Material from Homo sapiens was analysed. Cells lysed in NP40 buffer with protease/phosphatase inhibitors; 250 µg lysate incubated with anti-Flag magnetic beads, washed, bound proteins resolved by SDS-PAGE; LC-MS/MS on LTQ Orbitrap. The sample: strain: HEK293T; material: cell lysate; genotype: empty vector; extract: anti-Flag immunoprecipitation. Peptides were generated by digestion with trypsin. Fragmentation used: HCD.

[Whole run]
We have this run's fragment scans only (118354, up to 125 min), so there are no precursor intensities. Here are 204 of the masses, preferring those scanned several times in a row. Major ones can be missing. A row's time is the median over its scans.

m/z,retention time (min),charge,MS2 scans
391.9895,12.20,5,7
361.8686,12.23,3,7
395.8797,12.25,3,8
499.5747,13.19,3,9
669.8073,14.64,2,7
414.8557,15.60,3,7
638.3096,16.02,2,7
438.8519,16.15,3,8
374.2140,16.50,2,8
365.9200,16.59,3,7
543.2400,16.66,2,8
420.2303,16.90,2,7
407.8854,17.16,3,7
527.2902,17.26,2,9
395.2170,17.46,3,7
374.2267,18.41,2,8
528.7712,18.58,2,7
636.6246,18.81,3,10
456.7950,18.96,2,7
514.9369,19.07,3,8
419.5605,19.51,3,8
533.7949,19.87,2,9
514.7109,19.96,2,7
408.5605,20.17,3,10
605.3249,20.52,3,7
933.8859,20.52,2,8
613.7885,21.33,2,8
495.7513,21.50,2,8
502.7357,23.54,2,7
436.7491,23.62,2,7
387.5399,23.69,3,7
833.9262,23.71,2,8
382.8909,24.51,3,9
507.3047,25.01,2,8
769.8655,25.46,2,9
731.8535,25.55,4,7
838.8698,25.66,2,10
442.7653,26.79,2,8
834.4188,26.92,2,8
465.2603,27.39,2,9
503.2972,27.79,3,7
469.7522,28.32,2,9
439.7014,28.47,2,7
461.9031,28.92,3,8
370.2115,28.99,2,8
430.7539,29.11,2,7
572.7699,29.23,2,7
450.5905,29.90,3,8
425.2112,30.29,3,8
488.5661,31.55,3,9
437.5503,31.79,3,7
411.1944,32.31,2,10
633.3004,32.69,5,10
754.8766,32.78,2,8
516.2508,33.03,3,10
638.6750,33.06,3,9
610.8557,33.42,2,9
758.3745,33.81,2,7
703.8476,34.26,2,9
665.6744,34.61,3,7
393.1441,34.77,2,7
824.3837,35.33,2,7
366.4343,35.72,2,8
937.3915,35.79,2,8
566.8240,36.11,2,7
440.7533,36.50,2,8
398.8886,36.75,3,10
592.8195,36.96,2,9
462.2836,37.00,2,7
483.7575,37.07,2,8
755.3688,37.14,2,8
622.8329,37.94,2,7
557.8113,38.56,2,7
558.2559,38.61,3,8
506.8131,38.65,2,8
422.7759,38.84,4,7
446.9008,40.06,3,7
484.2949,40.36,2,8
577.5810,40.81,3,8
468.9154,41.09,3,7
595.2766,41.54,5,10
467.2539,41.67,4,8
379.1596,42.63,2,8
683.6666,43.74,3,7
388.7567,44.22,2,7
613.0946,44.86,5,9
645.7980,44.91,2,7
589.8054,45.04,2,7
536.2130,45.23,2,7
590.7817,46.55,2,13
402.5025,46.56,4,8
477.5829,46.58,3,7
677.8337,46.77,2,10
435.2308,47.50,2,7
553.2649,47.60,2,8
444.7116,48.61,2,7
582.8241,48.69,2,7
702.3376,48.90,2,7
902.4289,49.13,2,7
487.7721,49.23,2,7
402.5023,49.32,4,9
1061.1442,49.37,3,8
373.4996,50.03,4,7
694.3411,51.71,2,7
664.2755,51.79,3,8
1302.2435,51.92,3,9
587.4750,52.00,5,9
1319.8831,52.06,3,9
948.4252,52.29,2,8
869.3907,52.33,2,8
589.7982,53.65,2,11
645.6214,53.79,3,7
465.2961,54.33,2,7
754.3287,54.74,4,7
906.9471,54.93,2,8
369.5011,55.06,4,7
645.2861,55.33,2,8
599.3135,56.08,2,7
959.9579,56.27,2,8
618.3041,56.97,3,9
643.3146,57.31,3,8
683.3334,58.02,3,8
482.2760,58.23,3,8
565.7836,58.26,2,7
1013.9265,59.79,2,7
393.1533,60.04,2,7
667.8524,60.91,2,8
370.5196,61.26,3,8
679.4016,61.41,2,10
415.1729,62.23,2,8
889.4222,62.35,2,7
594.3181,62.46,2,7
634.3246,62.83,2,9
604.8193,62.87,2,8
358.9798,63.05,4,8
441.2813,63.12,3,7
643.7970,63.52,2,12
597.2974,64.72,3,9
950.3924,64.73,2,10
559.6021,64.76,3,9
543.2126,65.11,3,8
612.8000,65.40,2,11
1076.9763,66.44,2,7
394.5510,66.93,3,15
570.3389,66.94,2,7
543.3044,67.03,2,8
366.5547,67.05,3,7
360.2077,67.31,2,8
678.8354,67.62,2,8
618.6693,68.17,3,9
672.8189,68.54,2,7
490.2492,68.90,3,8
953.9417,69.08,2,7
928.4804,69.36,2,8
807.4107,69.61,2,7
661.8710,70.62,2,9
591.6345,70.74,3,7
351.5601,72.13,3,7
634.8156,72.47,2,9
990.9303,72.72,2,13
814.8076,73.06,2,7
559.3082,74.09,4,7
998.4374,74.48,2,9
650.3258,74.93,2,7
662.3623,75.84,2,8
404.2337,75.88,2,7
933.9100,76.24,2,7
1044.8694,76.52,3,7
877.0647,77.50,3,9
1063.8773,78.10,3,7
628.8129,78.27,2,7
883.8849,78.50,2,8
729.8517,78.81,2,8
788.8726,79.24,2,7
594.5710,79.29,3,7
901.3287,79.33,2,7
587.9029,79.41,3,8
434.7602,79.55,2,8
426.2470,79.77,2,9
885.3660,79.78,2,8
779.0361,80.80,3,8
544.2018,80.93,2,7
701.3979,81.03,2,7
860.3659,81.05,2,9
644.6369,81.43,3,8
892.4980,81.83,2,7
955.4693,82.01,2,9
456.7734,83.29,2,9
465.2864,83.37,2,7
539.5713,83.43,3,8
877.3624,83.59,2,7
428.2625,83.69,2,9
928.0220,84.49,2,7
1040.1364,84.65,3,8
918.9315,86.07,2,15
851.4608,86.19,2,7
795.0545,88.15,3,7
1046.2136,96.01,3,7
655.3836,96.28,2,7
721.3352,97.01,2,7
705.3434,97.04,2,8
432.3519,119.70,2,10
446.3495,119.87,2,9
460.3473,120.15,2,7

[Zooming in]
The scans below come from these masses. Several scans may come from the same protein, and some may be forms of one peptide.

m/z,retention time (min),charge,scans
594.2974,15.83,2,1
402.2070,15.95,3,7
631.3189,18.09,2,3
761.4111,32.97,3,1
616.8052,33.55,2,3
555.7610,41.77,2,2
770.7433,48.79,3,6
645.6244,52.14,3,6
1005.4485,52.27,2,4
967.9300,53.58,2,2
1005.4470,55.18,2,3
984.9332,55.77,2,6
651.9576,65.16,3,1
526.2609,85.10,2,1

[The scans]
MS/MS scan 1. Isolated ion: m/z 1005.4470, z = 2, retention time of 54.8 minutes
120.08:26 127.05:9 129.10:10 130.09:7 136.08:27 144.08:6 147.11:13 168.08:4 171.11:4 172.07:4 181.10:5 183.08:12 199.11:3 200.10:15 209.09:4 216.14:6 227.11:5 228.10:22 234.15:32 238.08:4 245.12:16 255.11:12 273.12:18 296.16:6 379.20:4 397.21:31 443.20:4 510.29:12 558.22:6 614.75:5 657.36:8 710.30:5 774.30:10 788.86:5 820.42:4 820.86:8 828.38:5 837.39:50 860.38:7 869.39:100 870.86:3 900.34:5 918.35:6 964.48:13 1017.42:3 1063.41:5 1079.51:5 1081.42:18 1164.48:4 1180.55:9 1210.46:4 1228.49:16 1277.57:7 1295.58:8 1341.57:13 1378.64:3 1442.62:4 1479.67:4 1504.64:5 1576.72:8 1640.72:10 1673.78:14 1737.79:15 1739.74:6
Peptide matches:
  [+57.0215]-NTPPTM[+15.9949]DTDGSYFLYSK 0.85
  another sequence or form 0.15
What each peak is: imm F 120.08, y1-H2O 129.10, y1-NH3 130.09, imm Y 136.08, a1 144.08, y1 147.11, internal TP-CO 171.11, b1 172.07, internal TP-H2O 181.10, internal TP 199.11, y2-H2O 216.14, y2 234.15, a2 245.12, b2-H2O 255.11, b2 273.12, internal TPP 296.16, y3-H2O 379.20, y3 397.21, internal PPTM[+15.9949] 443.20, y4 510.29, internal PPTM[+15.9949]D 558.22, y5 657.36, y14-CH4SO^2 788.86, y6 820.42, y14^2 820.86, y15-CH4SO^2 837.39, y15-H2O^2 860.38, y15^2 869.39, y8 964.48, y9 1079.51, y10 1180.55, y11-H2O 1277.57, y11 1295.58, y12 1442.62, y13-CH4SO 1479.67, y14-CH4SO 1576.72, y14 1640.72, y15-CH4SO 1673.78, y15 1737.79

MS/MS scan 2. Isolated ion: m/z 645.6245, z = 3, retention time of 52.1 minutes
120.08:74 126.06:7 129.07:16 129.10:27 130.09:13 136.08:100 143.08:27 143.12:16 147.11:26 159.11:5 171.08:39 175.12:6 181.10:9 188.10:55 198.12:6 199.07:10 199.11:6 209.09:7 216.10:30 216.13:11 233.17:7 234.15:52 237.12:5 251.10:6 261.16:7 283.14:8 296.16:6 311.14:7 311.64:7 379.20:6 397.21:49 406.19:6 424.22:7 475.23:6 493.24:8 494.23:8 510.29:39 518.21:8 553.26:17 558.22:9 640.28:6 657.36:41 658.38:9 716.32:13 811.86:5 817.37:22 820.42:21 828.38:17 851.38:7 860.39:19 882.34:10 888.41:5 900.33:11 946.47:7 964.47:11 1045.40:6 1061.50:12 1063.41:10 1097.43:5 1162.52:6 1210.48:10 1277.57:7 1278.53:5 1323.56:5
Peptide matches:
  NTPPTM[+15.9949]DTD[-18.0106]GSYFLYSK 0.25
  NTPPTM[+15.9949]DTDGS[-18.0106]YFLYSK 0.20
  NTPPT[-18.0106]M[+15.9949]DTDGSYFLYSK 0.20
  NTPPTM[+15.9949]DT[-18.0106]DGSYFLYSK 0.10
  another sequence or form 0.25
The peaks do not settle the modification site.
What each peak is (top candidate): imm F 120.08, y1-H2O 129.10, y1-NH3 130.09, imm Y 136.08, y1 147.11, a2 188.10, b2-NH3 199.07, y3^2 199.11, b2 216.10, y2-H2O 216.13, internal FL-CO 233.17, y2 234.15, internal SY 251.10, internal FL 261.16, internal YF-CO 283.14, internal TPP 296.16, internal YF 311.14, y3-H2O 379.20, y3 397.21, internal YFL 424.22, b5-H2O 493.24, b5-NH3 494.23, y4 510.29, b6-H2O 640.28, y5 657.36, y14^2 811.86, y6 820.42, y15-CH4SO^2 828.38, y15-H2O^2 851.38, y15^2 860.39, y8-H2O 946.47, y8 964.47, y9 1061.50, b11-H2O 1097.43, y11 1277.57

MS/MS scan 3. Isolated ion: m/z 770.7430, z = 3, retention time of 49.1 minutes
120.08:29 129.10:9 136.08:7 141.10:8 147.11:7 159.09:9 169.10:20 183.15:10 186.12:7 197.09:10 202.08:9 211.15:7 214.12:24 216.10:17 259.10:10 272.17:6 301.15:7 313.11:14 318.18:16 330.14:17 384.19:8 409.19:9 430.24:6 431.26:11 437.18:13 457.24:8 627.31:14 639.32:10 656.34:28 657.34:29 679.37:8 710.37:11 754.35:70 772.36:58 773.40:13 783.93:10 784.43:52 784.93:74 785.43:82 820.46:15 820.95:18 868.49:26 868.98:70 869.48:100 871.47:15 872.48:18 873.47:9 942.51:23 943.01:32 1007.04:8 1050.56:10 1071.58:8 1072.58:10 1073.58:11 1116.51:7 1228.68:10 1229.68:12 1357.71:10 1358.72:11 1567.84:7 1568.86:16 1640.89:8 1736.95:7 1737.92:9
Peptide matches:
  VNSGAFPAPIEK[+27.9949]SISKPEGTPR 0.35
  another sequence or form 0.65
What each peak is: imm F 120.08, a2 186.12, b2-NH3 197.09, b2 214.12, y2 272.17, b3 301.15, y4 430.24, y6 656.34, y14^2 783.93, y7 784.43, y8 871.47, y10 1071.58

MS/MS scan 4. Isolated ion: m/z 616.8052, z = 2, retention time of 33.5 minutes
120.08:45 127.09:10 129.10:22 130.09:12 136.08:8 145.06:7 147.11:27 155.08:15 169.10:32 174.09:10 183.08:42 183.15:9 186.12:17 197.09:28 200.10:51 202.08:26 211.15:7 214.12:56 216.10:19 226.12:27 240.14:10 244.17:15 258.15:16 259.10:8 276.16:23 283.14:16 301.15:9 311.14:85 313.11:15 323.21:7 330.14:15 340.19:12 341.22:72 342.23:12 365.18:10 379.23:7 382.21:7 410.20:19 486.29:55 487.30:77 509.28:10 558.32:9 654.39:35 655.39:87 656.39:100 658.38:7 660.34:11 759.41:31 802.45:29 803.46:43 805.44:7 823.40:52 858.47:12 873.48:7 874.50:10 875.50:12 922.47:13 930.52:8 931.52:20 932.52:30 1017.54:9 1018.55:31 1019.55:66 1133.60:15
Peptide matches:
  [+27.9949]-GPQVYTM[+15.9949]APPK 0.85
  another sequence or form 0.15
What each peak is: y1-H2O 129.10, y1-NH3 130.09, imm Y 136.08, y1 147.11, a2 155.08, b2 183.08, y2 244.17, a3 283.14, b3 311.14, y3-H2O 323.21, y3 341.22, a4 382.21, b4 410.20, y6 660.34, y7-CH4SO 759.41, y7 823.40, y8-CH4SO 858.47, y8 922.47

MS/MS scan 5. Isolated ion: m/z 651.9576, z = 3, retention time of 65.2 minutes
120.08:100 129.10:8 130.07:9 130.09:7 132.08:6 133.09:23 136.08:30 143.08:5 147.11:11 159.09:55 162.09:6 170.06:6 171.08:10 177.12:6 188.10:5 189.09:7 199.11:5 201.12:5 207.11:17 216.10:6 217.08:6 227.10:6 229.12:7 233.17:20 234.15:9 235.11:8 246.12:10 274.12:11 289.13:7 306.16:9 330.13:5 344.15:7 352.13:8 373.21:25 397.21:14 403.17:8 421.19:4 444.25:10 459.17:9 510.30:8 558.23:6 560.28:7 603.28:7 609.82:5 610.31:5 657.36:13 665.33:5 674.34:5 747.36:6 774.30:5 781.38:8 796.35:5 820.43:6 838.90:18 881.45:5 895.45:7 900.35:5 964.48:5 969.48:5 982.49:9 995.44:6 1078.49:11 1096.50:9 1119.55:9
Peptide matches:
  N[+0.9840]TPPTM[+15.9949]DTDGSYFLYSK 0.50
  NTPPTM[+15.9949]DTDGSYFLYSK isolated at M+1 0.30
  N[+0.9840]TP[+15.9949]PTMDTDGSYFLYSK 0.10
  N[+0.9840]TPP[+15.9949]TMDTDGSYFLYSK 0.05
What each peak is (top candidate): imm F 120.08, y1-H2O 129.10, y1-NH3 130.09, imm Y 136.08, y1 147.11, a2 189.09, y3^2 199.11, b2 217.08, y2 234.15, y3 397.21, y4 510.30, y5 657.36, b7 774.30, y6 820.43, y8 964.48

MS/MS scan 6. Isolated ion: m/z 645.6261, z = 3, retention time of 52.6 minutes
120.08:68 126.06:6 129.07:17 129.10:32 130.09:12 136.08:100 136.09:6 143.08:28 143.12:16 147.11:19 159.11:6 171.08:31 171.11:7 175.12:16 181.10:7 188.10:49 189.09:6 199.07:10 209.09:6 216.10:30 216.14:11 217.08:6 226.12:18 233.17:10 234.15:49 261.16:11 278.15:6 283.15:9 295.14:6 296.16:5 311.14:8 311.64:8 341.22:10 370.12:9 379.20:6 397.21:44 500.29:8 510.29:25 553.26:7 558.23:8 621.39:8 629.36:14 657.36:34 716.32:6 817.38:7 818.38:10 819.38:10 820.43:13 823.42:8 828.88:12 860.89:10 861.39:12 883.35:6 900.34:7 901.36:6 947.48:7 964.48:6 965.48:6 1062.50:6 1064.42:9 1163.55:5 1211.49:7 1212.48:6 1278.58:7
Peptide matches:
  NTPPT[-18.0106]M[+15.9949]DTDGSYFLYSK 0.25
  NTPPTM[+15.9949]DT[-18.0106]DGSYFLYSK 0.25
  NTPPTM[+15.9949]D[-18.0106]TDGSYFLYSK 0.20
  NTPPTM[+15.9949]DTD[-18.0106]GSYFLYSK 0.15
  another sequence or form 0.15
The peaks do not settle the modification site.
What each peak is (top candidate): imm F 120.08, y1-H2O 129.10, y1-NH3 130.09, imm Y 136.08, y1 147.11, internal PT[-18.0106] 181.10, a2 188.10, internal DT-CO 189.09, b2-NH3 199.07, b2 216.10, y2-H2O 216.14, internal DT 217.08, internal FL-CO 233.17, y2 234.15, internal FL 261.16, internal PPT[-18.0106] 278.15, internal YF-CO 283.15, b3-H2O 295.14, internal TPP 296.16, internal YF 311.14, y3-H2O 379.20, y3 397.21, y4 510.29, y5 657.36, y6 820.43, y8 964.48, y8 13C 965.48

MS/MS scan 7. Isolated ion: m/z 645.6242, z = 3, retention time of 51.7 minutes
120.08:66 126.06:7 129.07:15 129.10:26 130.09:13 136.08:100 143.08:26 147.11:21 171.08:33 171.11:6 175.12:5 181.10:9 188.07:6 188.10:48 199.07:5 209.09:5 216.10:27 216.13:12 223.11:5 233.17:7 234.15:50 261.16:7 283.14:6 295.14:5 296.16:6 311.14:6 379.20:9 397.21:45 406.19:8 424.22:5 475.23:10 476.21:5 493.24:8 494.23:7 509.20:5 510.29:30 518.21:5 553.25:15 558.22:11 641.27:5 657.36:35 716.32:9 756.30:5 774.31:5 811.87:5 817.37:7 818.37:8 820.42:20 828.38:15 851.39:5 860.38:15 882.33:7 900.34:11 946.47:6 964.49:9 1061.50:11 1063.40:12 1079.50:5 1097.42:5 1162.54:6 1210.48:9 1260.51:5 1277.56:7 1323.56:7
Peptide matches:
  NTPPTM[+15.9949]DT[-18.0106]DGSYFLYSK 0.30
  NTPPT[-18.0106]M[+15.9949]DTDGSYFLYSK 0.20
  NTPPTM[+15.9949]DTD[-18.0106]GSYFLYSK 0.15
  NTPPTM[+15.9949]DTDGS[-18.0106]YFLYSK 0.10
  another sequence or form 0.25
The peaks do not settle the modification site.
What each peak is (top candidate): imm F 120.08, y1-H2O 129.10, y1-NH3 130.09, imm Y 136.08, y1 147.11, a2 188.10, b2-NH3 199.07, b2 216.10, y2-H2O 216.13, internal FL-CO 233.17, y2 234.15, internal FL 261.16, internal YF-CO 283.14, b3-H2O 295.14, internal TPP 296.16, internal YF 311.14, y3-H2O 379.20, y3 397.21, internal YFL 424.22, b5-H2O 493.24, b5-NH3 494.23, y4 510.29, internal PPTM[+15.9949]D 558.22, b6-NH3 641.27, y5 657.36, b7-NH3 756.30, y14^2 811.87, y6 820.42, y15-CH4SO^2 828.38, y15^2 860.38, y8-H2O 946.47, y8 964.49, y9-H2O 1061.50, y9 1079.50, b11-H2O 1097.42, y10 1162.54, y11 1277.56

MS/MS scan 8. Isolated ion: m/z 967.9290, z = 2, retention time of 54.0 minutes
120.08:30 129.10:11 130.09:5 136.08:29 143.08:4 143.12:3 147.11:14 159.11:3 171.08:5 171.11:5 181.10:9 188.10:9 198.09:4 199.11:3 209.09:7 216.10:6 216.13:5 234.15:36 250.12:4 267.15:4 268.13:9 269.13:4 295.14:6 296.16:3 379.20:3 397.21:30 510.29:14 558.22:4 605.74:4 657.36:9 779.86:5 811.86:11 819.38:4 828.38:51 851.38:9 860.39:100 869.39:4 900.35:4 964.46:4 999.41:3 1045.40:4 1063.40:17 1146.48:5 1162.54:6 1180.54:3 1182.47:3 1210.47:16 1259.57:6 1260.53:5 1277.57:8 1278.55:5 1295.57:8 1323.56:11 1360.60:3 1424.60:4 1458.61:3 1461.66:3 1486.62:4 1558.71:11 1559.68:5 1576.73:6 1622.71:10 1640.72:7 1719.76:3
Peptide matches: not identified

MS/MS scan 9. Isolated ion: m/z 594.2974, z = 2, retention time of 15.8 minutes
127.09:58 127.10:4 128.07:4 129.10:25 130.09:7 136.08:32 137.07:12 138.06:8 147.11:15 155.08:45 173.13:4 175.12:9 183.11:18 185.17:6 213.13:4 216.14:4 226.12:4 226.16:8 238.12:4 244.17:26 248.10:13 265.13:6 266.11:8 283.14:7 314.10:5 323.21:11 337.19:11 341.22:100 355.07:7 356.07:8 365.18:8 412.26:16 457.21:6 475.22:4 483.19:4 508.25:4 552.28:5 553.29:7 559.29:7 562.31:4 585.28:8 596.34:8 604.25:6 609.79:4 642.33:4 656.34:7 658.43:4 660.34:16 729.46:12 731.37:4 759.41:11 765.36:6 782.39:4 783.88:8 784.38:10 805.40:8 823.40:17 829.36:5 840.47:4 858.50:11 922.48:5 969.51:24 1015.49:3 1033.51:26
Peptide matches:
  GPQ[-17.0265]VYTM[+15.9949]APPK 0.40
  another sequence or form 0.60
What each peak is: a2 127.09, y1-H2O 129.10, y1-NH3 130.09, imm Y 136.08, b2-H2O 137.07, y1 147.11, b2 155.08, y2-H2O 226.16, a3 238.12, y2 244.17, b3-H2O 248.10, b3 266.11, a4 337.19, y3 341.22, b4 365.18, y4 412.26, internal Q[-17.0265]VYT 475.22, internal YTM[+15.9949]A 483.19, y9-H2O^2 508.25, y5 559.29, precursor-H2O^2 585.28, y6-CH4SO 596.34, y6-H2O 642.33, y6 660.34, y7-CH4SO 759.41, y7-H2O 805.40, y7 823.40, b8-H2O 829.36, y8 922.48, y9-CH4SO 969.51, y9-H2O 1015.49, y9 1033.51

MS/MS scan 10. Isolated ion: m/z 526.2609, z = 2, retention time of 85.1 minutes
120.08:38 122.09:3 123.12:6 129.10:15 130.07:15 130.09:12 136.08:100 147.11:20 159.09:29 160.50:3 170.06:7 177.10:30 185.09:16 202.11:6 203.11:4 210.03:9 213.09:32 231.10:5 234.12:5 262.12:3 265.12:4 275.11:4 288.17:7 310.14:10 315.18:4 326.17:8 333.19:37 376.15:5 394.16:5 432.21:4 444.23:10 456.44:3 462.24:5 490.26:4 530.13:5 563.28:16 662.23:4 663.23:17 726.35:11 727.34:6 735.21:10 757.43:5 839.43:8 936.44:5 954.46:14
Peptide matches:
  PDIYTEWK 0.99
What each peak is: y1-H2O 129.10, y1-NH3 130.09, imm Y 136.08, y1 147.11, imm W 159.09, a2 185.09, b2 213.09, internal TE 231.10, internal YT 265.12, y2-H2O 315.18, b3 326.17, y2 333.19, internal YTE-H2O 376.15, internal YTE 394.16, y3-H2O 444.23, y3 462.24, y4 563.28, y5 726.35, y6 839.43, y7-H2O 936.44, y7 954.46

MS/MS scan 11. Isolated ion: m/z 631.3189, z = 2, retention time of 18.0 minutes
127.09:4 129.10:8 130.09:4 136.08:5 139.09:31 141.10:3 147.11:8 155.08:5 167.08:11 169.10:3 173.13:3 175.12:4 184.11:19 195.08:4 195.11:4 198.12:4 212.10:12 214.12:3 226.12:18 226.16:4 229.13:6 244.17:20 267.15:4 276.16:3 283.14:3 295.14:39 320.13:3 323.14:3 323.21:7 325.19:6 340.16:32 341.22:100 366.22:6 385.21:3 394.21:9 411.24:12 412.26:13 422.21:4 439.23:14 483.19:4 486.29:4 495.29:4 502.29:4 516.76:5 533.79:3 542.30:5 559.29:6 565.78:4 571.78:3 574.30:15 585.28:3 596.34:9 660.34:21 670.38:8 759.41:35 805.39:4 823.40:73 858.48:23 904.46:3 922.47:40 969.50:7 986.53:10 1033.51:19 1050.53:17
Relative to scan 4, this peptide measures about 29.03 Da heavier. The peaks in common include that scan's y1, y2, y3, y6, y7 and y8. Shifted by that mass: scan 4's b2 to 212.10, b3 to 340.16, b4 to 439.23.
Peptide matches:
  [+57.0215]-GPQVYTM[+15.9949]APPK 0.80
  another sequence or form 0.20
What each peak is: y1-H2O 129.10, y1-NH3 130.09, imm Y 136.08, internal AP-CO 141.10, y1 147.11, internal AP 169.10, a2 184.11, internal PP 195.11, internal PQ-CO 198.12, b2 212.10, internal PQ 226.12, y2-H2O 226.16, y2 244.17, internal TM[+15.9949]A 320.13, b3-NH3 323.14, y3-H2O 323.21, internal PQV 325.19, b3 340.16, y3 341.22, a4 411.24, y4 412.26, b4-NH3 422.21, b4 439.23, internal YTM[+15.9949]A 483.19, y5-CH4SO 495.29, y9-H2O^2 516.76, y10-CH4SO^2 542.30, y5 559.29, y10-NH3^2 565.78, y10^2 574.30, y6-CH4SO 596.34, y6 660.34, y7-CH4SO 759.41, y7-H2O 805.39, y7 823.40, y8-CH4SO 858.48, y8-H2O 904.46, y8 922.47, y9-NH3 1033.51, y9 1050.53

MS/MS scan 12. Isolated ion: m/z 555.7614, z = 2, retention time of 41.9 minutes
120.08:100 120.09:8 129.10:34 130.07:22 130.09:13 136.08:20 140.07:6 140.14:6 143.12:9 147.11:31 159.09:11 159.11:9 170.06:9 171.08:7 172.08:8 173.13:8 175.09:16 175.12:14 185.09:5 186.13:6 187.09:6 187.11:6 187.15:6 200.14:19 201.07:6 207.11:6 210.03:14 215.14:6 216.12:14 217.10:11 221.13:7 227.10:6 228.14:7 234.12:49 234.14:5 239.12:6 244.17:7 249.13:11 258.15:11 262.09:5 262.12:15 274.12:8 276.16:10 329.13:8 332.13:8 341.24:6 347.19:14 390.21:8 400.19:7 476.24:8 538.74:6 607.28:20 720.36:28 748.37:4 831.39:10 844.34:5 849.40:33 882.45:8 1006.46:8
Peptide matches:
  NFELMEAEK 0.99
What each peak is: imm F 120.08, y1-H2O 129.10, y1-NH3 130.09, y1 147.11, a2 234.12, y2-H2O 258.15, b2 262.12, y2 276.16, internal MEA 332.13, y3 347.19, internal FEL 390.21, y4 476.24, y5 607.28, y6 720.36, y7-H2O 831.39, y7 849.40

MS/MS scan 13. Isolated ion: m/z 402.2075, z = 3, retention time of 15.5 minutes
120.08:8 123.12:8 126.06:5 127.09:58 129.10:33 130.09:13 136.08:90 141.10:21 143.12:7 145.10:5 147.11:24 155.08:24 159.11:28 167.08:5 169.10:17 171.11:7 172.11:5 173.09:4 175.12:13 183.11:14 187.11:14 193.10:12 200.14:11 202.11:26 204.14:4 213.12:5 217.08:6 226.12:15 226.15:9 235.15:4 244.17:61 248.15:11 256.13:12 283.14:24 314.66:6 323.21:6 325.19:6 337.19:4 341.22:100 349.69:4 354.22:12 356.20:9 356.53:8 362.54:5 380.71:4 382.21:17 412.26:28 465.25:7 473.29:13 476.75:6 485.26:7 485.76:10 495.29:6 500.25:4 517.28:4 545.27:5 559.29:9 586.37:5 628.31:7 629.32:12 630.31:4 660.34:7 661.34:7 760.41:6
Against scan 4, the neutral mass is about 28.00 Da lighter. Shared peaks include scan 4's y1, y2, y3 and y6. Shifted by that mass: scan 4's b2 to 155.08, b3 to 283.14, b4 to 382.21.
Peptide matches:
  GPQVYTM[+15.9949]APPK 0.99
What each peak is: a2 127.09, y1-H2O 129.10, y1-NH3 130.09, imm Y 136.08, internal AP-CO 141.10, y1 147.11, b2 155.08, internal AP 169.10, y3^2 171.11, internal PQ 226.12, y2-H2O 226.15, y2 244.17, b3 283.14, y3-H2O 323.21, internal PQV 325.19, y3 341.22, a4 354.22, b4 382.21, y4 412.26, y5-CH4SO 495.29, a5 517.28, b5 545.27, y5 559.29, b6-H2O 628.31, y6 660.34

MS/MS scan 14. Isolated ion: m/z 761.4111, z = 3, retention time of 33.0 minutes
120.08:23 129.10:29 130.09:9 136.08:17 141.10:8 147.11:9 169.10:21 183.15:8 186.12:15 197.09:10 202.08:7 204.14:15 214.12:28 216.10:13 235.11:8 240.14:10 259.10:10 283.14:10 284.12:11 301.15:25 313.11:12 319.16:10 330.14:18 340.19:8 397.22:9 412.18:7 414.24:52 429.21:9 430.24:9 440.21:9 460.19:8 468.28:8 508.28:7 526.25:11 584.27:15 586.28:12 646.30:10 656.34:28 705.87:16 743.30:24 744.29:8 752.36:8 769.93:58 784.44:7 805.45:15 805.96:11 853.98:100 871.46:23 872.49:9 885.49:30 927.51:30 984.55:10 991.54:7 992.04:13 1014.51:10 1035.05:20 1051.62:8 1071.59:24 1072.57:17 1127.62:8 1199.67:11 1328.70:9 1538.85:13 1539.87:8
Peptide matches:
  VNSGAFPAPIEKSISKPEGTPR 0.99
What each peak is: imm F 120.08, internal PA-CO 141.10, internal PA 169.10, a2 186.12, b2-NH3 197.09, internal NS 202.08, b2 214.12, internal SGA 216.10, internal NSG 259.10, b3-H2O 283.14, b3-NH3 284.12, b3 301.15, internal NSGA 330.14, internal PIE 340.19, b5-NH3 412.18, b5 429.21, y4 430.24, internal PIEK 468.28, internal PAPIE 508.28, y6 656.34, y14^2 769.93, y7 784.44, y15^2 805.45, y16^2 853.98, y8 871.46, y17^2 927.51, y9 984.55, y19^2 991.54, y19^2 13C 992.04, y20^2 1035.05, y10 1071.59, y11 1199.67, y12 1328.70, y14 1538.85

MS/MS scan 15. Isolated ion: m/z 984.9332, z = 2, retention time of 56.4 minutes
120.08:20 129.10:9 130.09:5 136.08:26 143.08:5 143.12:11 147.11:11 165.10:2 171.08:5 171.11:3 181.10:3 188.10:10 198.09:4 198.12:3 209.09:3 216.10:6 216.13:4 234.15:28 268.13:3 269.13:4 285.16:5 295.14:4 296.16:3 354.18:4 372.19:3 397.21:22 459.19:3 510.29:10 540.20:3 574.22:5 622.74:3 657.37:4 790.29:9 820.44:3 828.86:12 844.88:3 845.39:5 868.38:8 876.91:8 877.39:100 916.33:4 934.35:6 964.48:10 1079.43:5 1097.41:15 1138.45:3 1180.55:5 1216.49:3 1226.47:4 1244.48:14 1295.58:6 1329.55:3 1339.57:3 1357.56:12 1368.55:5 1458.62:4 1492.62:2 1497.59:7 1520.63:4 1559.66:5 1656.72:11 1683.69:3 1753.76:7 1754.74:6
Compared with scan 1, this peptide measures about 41.03 Da lighter. Recurring here: that scan's y1, y2, y3, y4, y5, y8, y10 and y11.
Peptide matches:
  NTPPTM[+31.9898]DTDGSYFLYSK 0.90
What each peak is: imm F 120.08, y1-H2O 129.10, y1-NH3 130.09, imm Y 136.08, y1 147.11, a2 188.10, b2-H2O 198.09, b2 216.10, y2-H2O 216.13, y2 234.15, a3 285.16, b3-H2O 295.14, internal TPP 296.16, y3 397.21, internal PPTM[+31.9898] 459.19, y4 510.29, internal PPTM[+31.9898]D 574.22, y5 657.37, y14^2 828.86, y15-H2O^2 868.38, y15^2 877.39, y8 964.48, y10 1180.55, y11 1295.58, y12 1458.62, y13 1559.66, y14 1656.72, y15 1753.76

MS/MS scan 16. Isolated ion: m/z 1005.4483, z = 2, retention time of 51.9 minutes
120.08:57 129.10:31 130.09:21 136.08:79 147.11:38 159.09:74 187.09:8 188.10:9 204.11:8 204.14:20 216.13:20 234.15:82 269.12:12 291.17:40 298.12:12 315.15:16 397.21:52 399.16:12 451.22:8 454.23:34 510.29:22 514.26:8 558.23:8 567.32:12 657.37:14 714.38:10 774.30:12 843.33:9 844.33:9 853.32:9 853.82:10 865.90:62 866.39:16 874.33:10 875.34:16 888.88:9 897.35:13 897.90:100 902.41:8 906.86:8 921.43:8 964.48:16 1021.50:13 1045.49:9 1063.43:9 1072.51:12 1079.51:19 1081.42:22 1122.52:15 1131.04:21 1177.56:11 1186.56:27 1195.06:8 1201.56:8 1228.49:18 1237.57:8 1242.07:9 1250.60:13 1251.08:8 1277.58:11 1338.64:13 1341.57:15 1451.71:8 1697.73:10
Peptide matches:
  NTPPTM[+15.9949]D[+57.0215]TDGSYFLYSK 0.35
  NTPPTM[+15.9949]DTD[+57.0215]GSYFLYSK 0.10
  another sequence or form 0.55
The peaks do not settle the modification site.
What each peak is (top candidate): imm F 120.08, y1-H2O 129.10, y1-NH3 130.09, imm Y 136.08, y1 147.11, a2 188.10, y2-H2O 216.13, y2 234.15, y3 397.21, y4 510.29, y5 657.37, y15-CH4SO^2 865.90, y15^2 897.90, y8 964.48, y9 1079.51, y14 1697.73

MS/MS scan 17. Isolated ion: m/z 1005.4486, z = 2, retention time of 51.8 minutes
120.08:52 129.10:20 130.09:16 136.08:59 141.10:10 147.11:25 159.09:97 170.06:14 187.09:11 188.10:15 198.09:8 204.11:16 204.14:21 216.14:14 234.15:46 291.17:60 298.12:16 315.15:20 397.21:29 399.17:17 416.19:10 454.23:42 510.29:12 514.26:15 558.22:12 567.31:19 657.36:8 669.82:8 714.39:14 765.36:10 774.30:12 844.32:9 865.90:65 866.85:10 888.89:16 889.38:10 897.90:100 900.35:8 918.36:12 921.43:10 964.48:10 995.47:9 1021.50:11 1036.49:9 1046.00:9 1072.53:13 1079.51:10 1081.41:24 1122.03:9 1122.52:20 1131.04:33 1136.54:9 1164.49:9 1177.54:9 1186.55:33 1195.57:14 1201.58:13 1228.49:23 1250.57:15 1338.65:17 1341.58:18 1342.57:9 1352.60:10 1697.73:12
Peptide matches:
  NTPPTM[+15.9949]D[+57.0215]TDGSYFLYSK 0.25
  NTPPTM[+15.9949]DTD[+57.0215]GSYFLYSK 0.15
  another sequence or form 0.60
The peaks do not settle the modification site.
What each peak is (top candidate): imm F 120.08, y1-H2O 129.10, y1-NH3 130.09, imm Y 136.08, y1 147.11, a2 188.10, b2-H2O 198.09, y2-H2O 216.14, y2 234.15, y3 397.21, y4 510.29, y5 657.36, y15-CH4SO^2 865.90, y15-H2O^2 888.89, y15-NH3^2 889.38, y15^2 897.90, y8 964.48, y9 1079.51, y11 1352.60, y14 1697.73

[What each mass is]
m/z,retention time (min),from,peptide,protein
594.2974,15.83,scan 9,GPQ[-17.0265]VYTM[+15.9949]APPK (only a guess),-
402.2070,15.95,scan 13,GPQVYTM[+15.9949]APPK,-
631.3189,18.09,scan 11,[+57.0215]-GPQVYTM[+15.9949]APPK (uncertain),-
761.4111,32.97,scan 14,VNSGAFPAPIEKSISKPEGTPR,-
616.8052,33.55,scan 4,[+27.9949]-GPQVYTM[+15.9949]APPK,-
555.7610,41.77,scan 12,NFELMEAEK,ERLIN1
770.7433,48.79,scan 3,VNSGAFPAPIEK[+27.9949]SISKPEGTPR (only a guess),-
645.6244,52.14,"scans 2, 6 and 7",NTPPTM[+15.9949]DT[-18.0106]DGSYFLYSK (only a guess),-
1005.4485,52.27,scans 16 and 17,NTPPTM[+15.9949]D[+57.0215]TDGSYFLYSK (only a guess),-
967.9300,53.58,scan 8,unknown,-
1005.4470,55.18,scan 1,[+57.0215]-NTPPTM[+15.9949]DTDGSYFLYSK,-
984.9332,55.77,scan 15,NTPPTM[+31.9898]DTDGSYFLYSK,-
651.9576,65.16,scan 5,N[+0.9840]TPPTM[+15.9949]DTDGSYFLYSK (modification uncertain),-
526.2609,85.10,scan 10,PDIYTEWK,-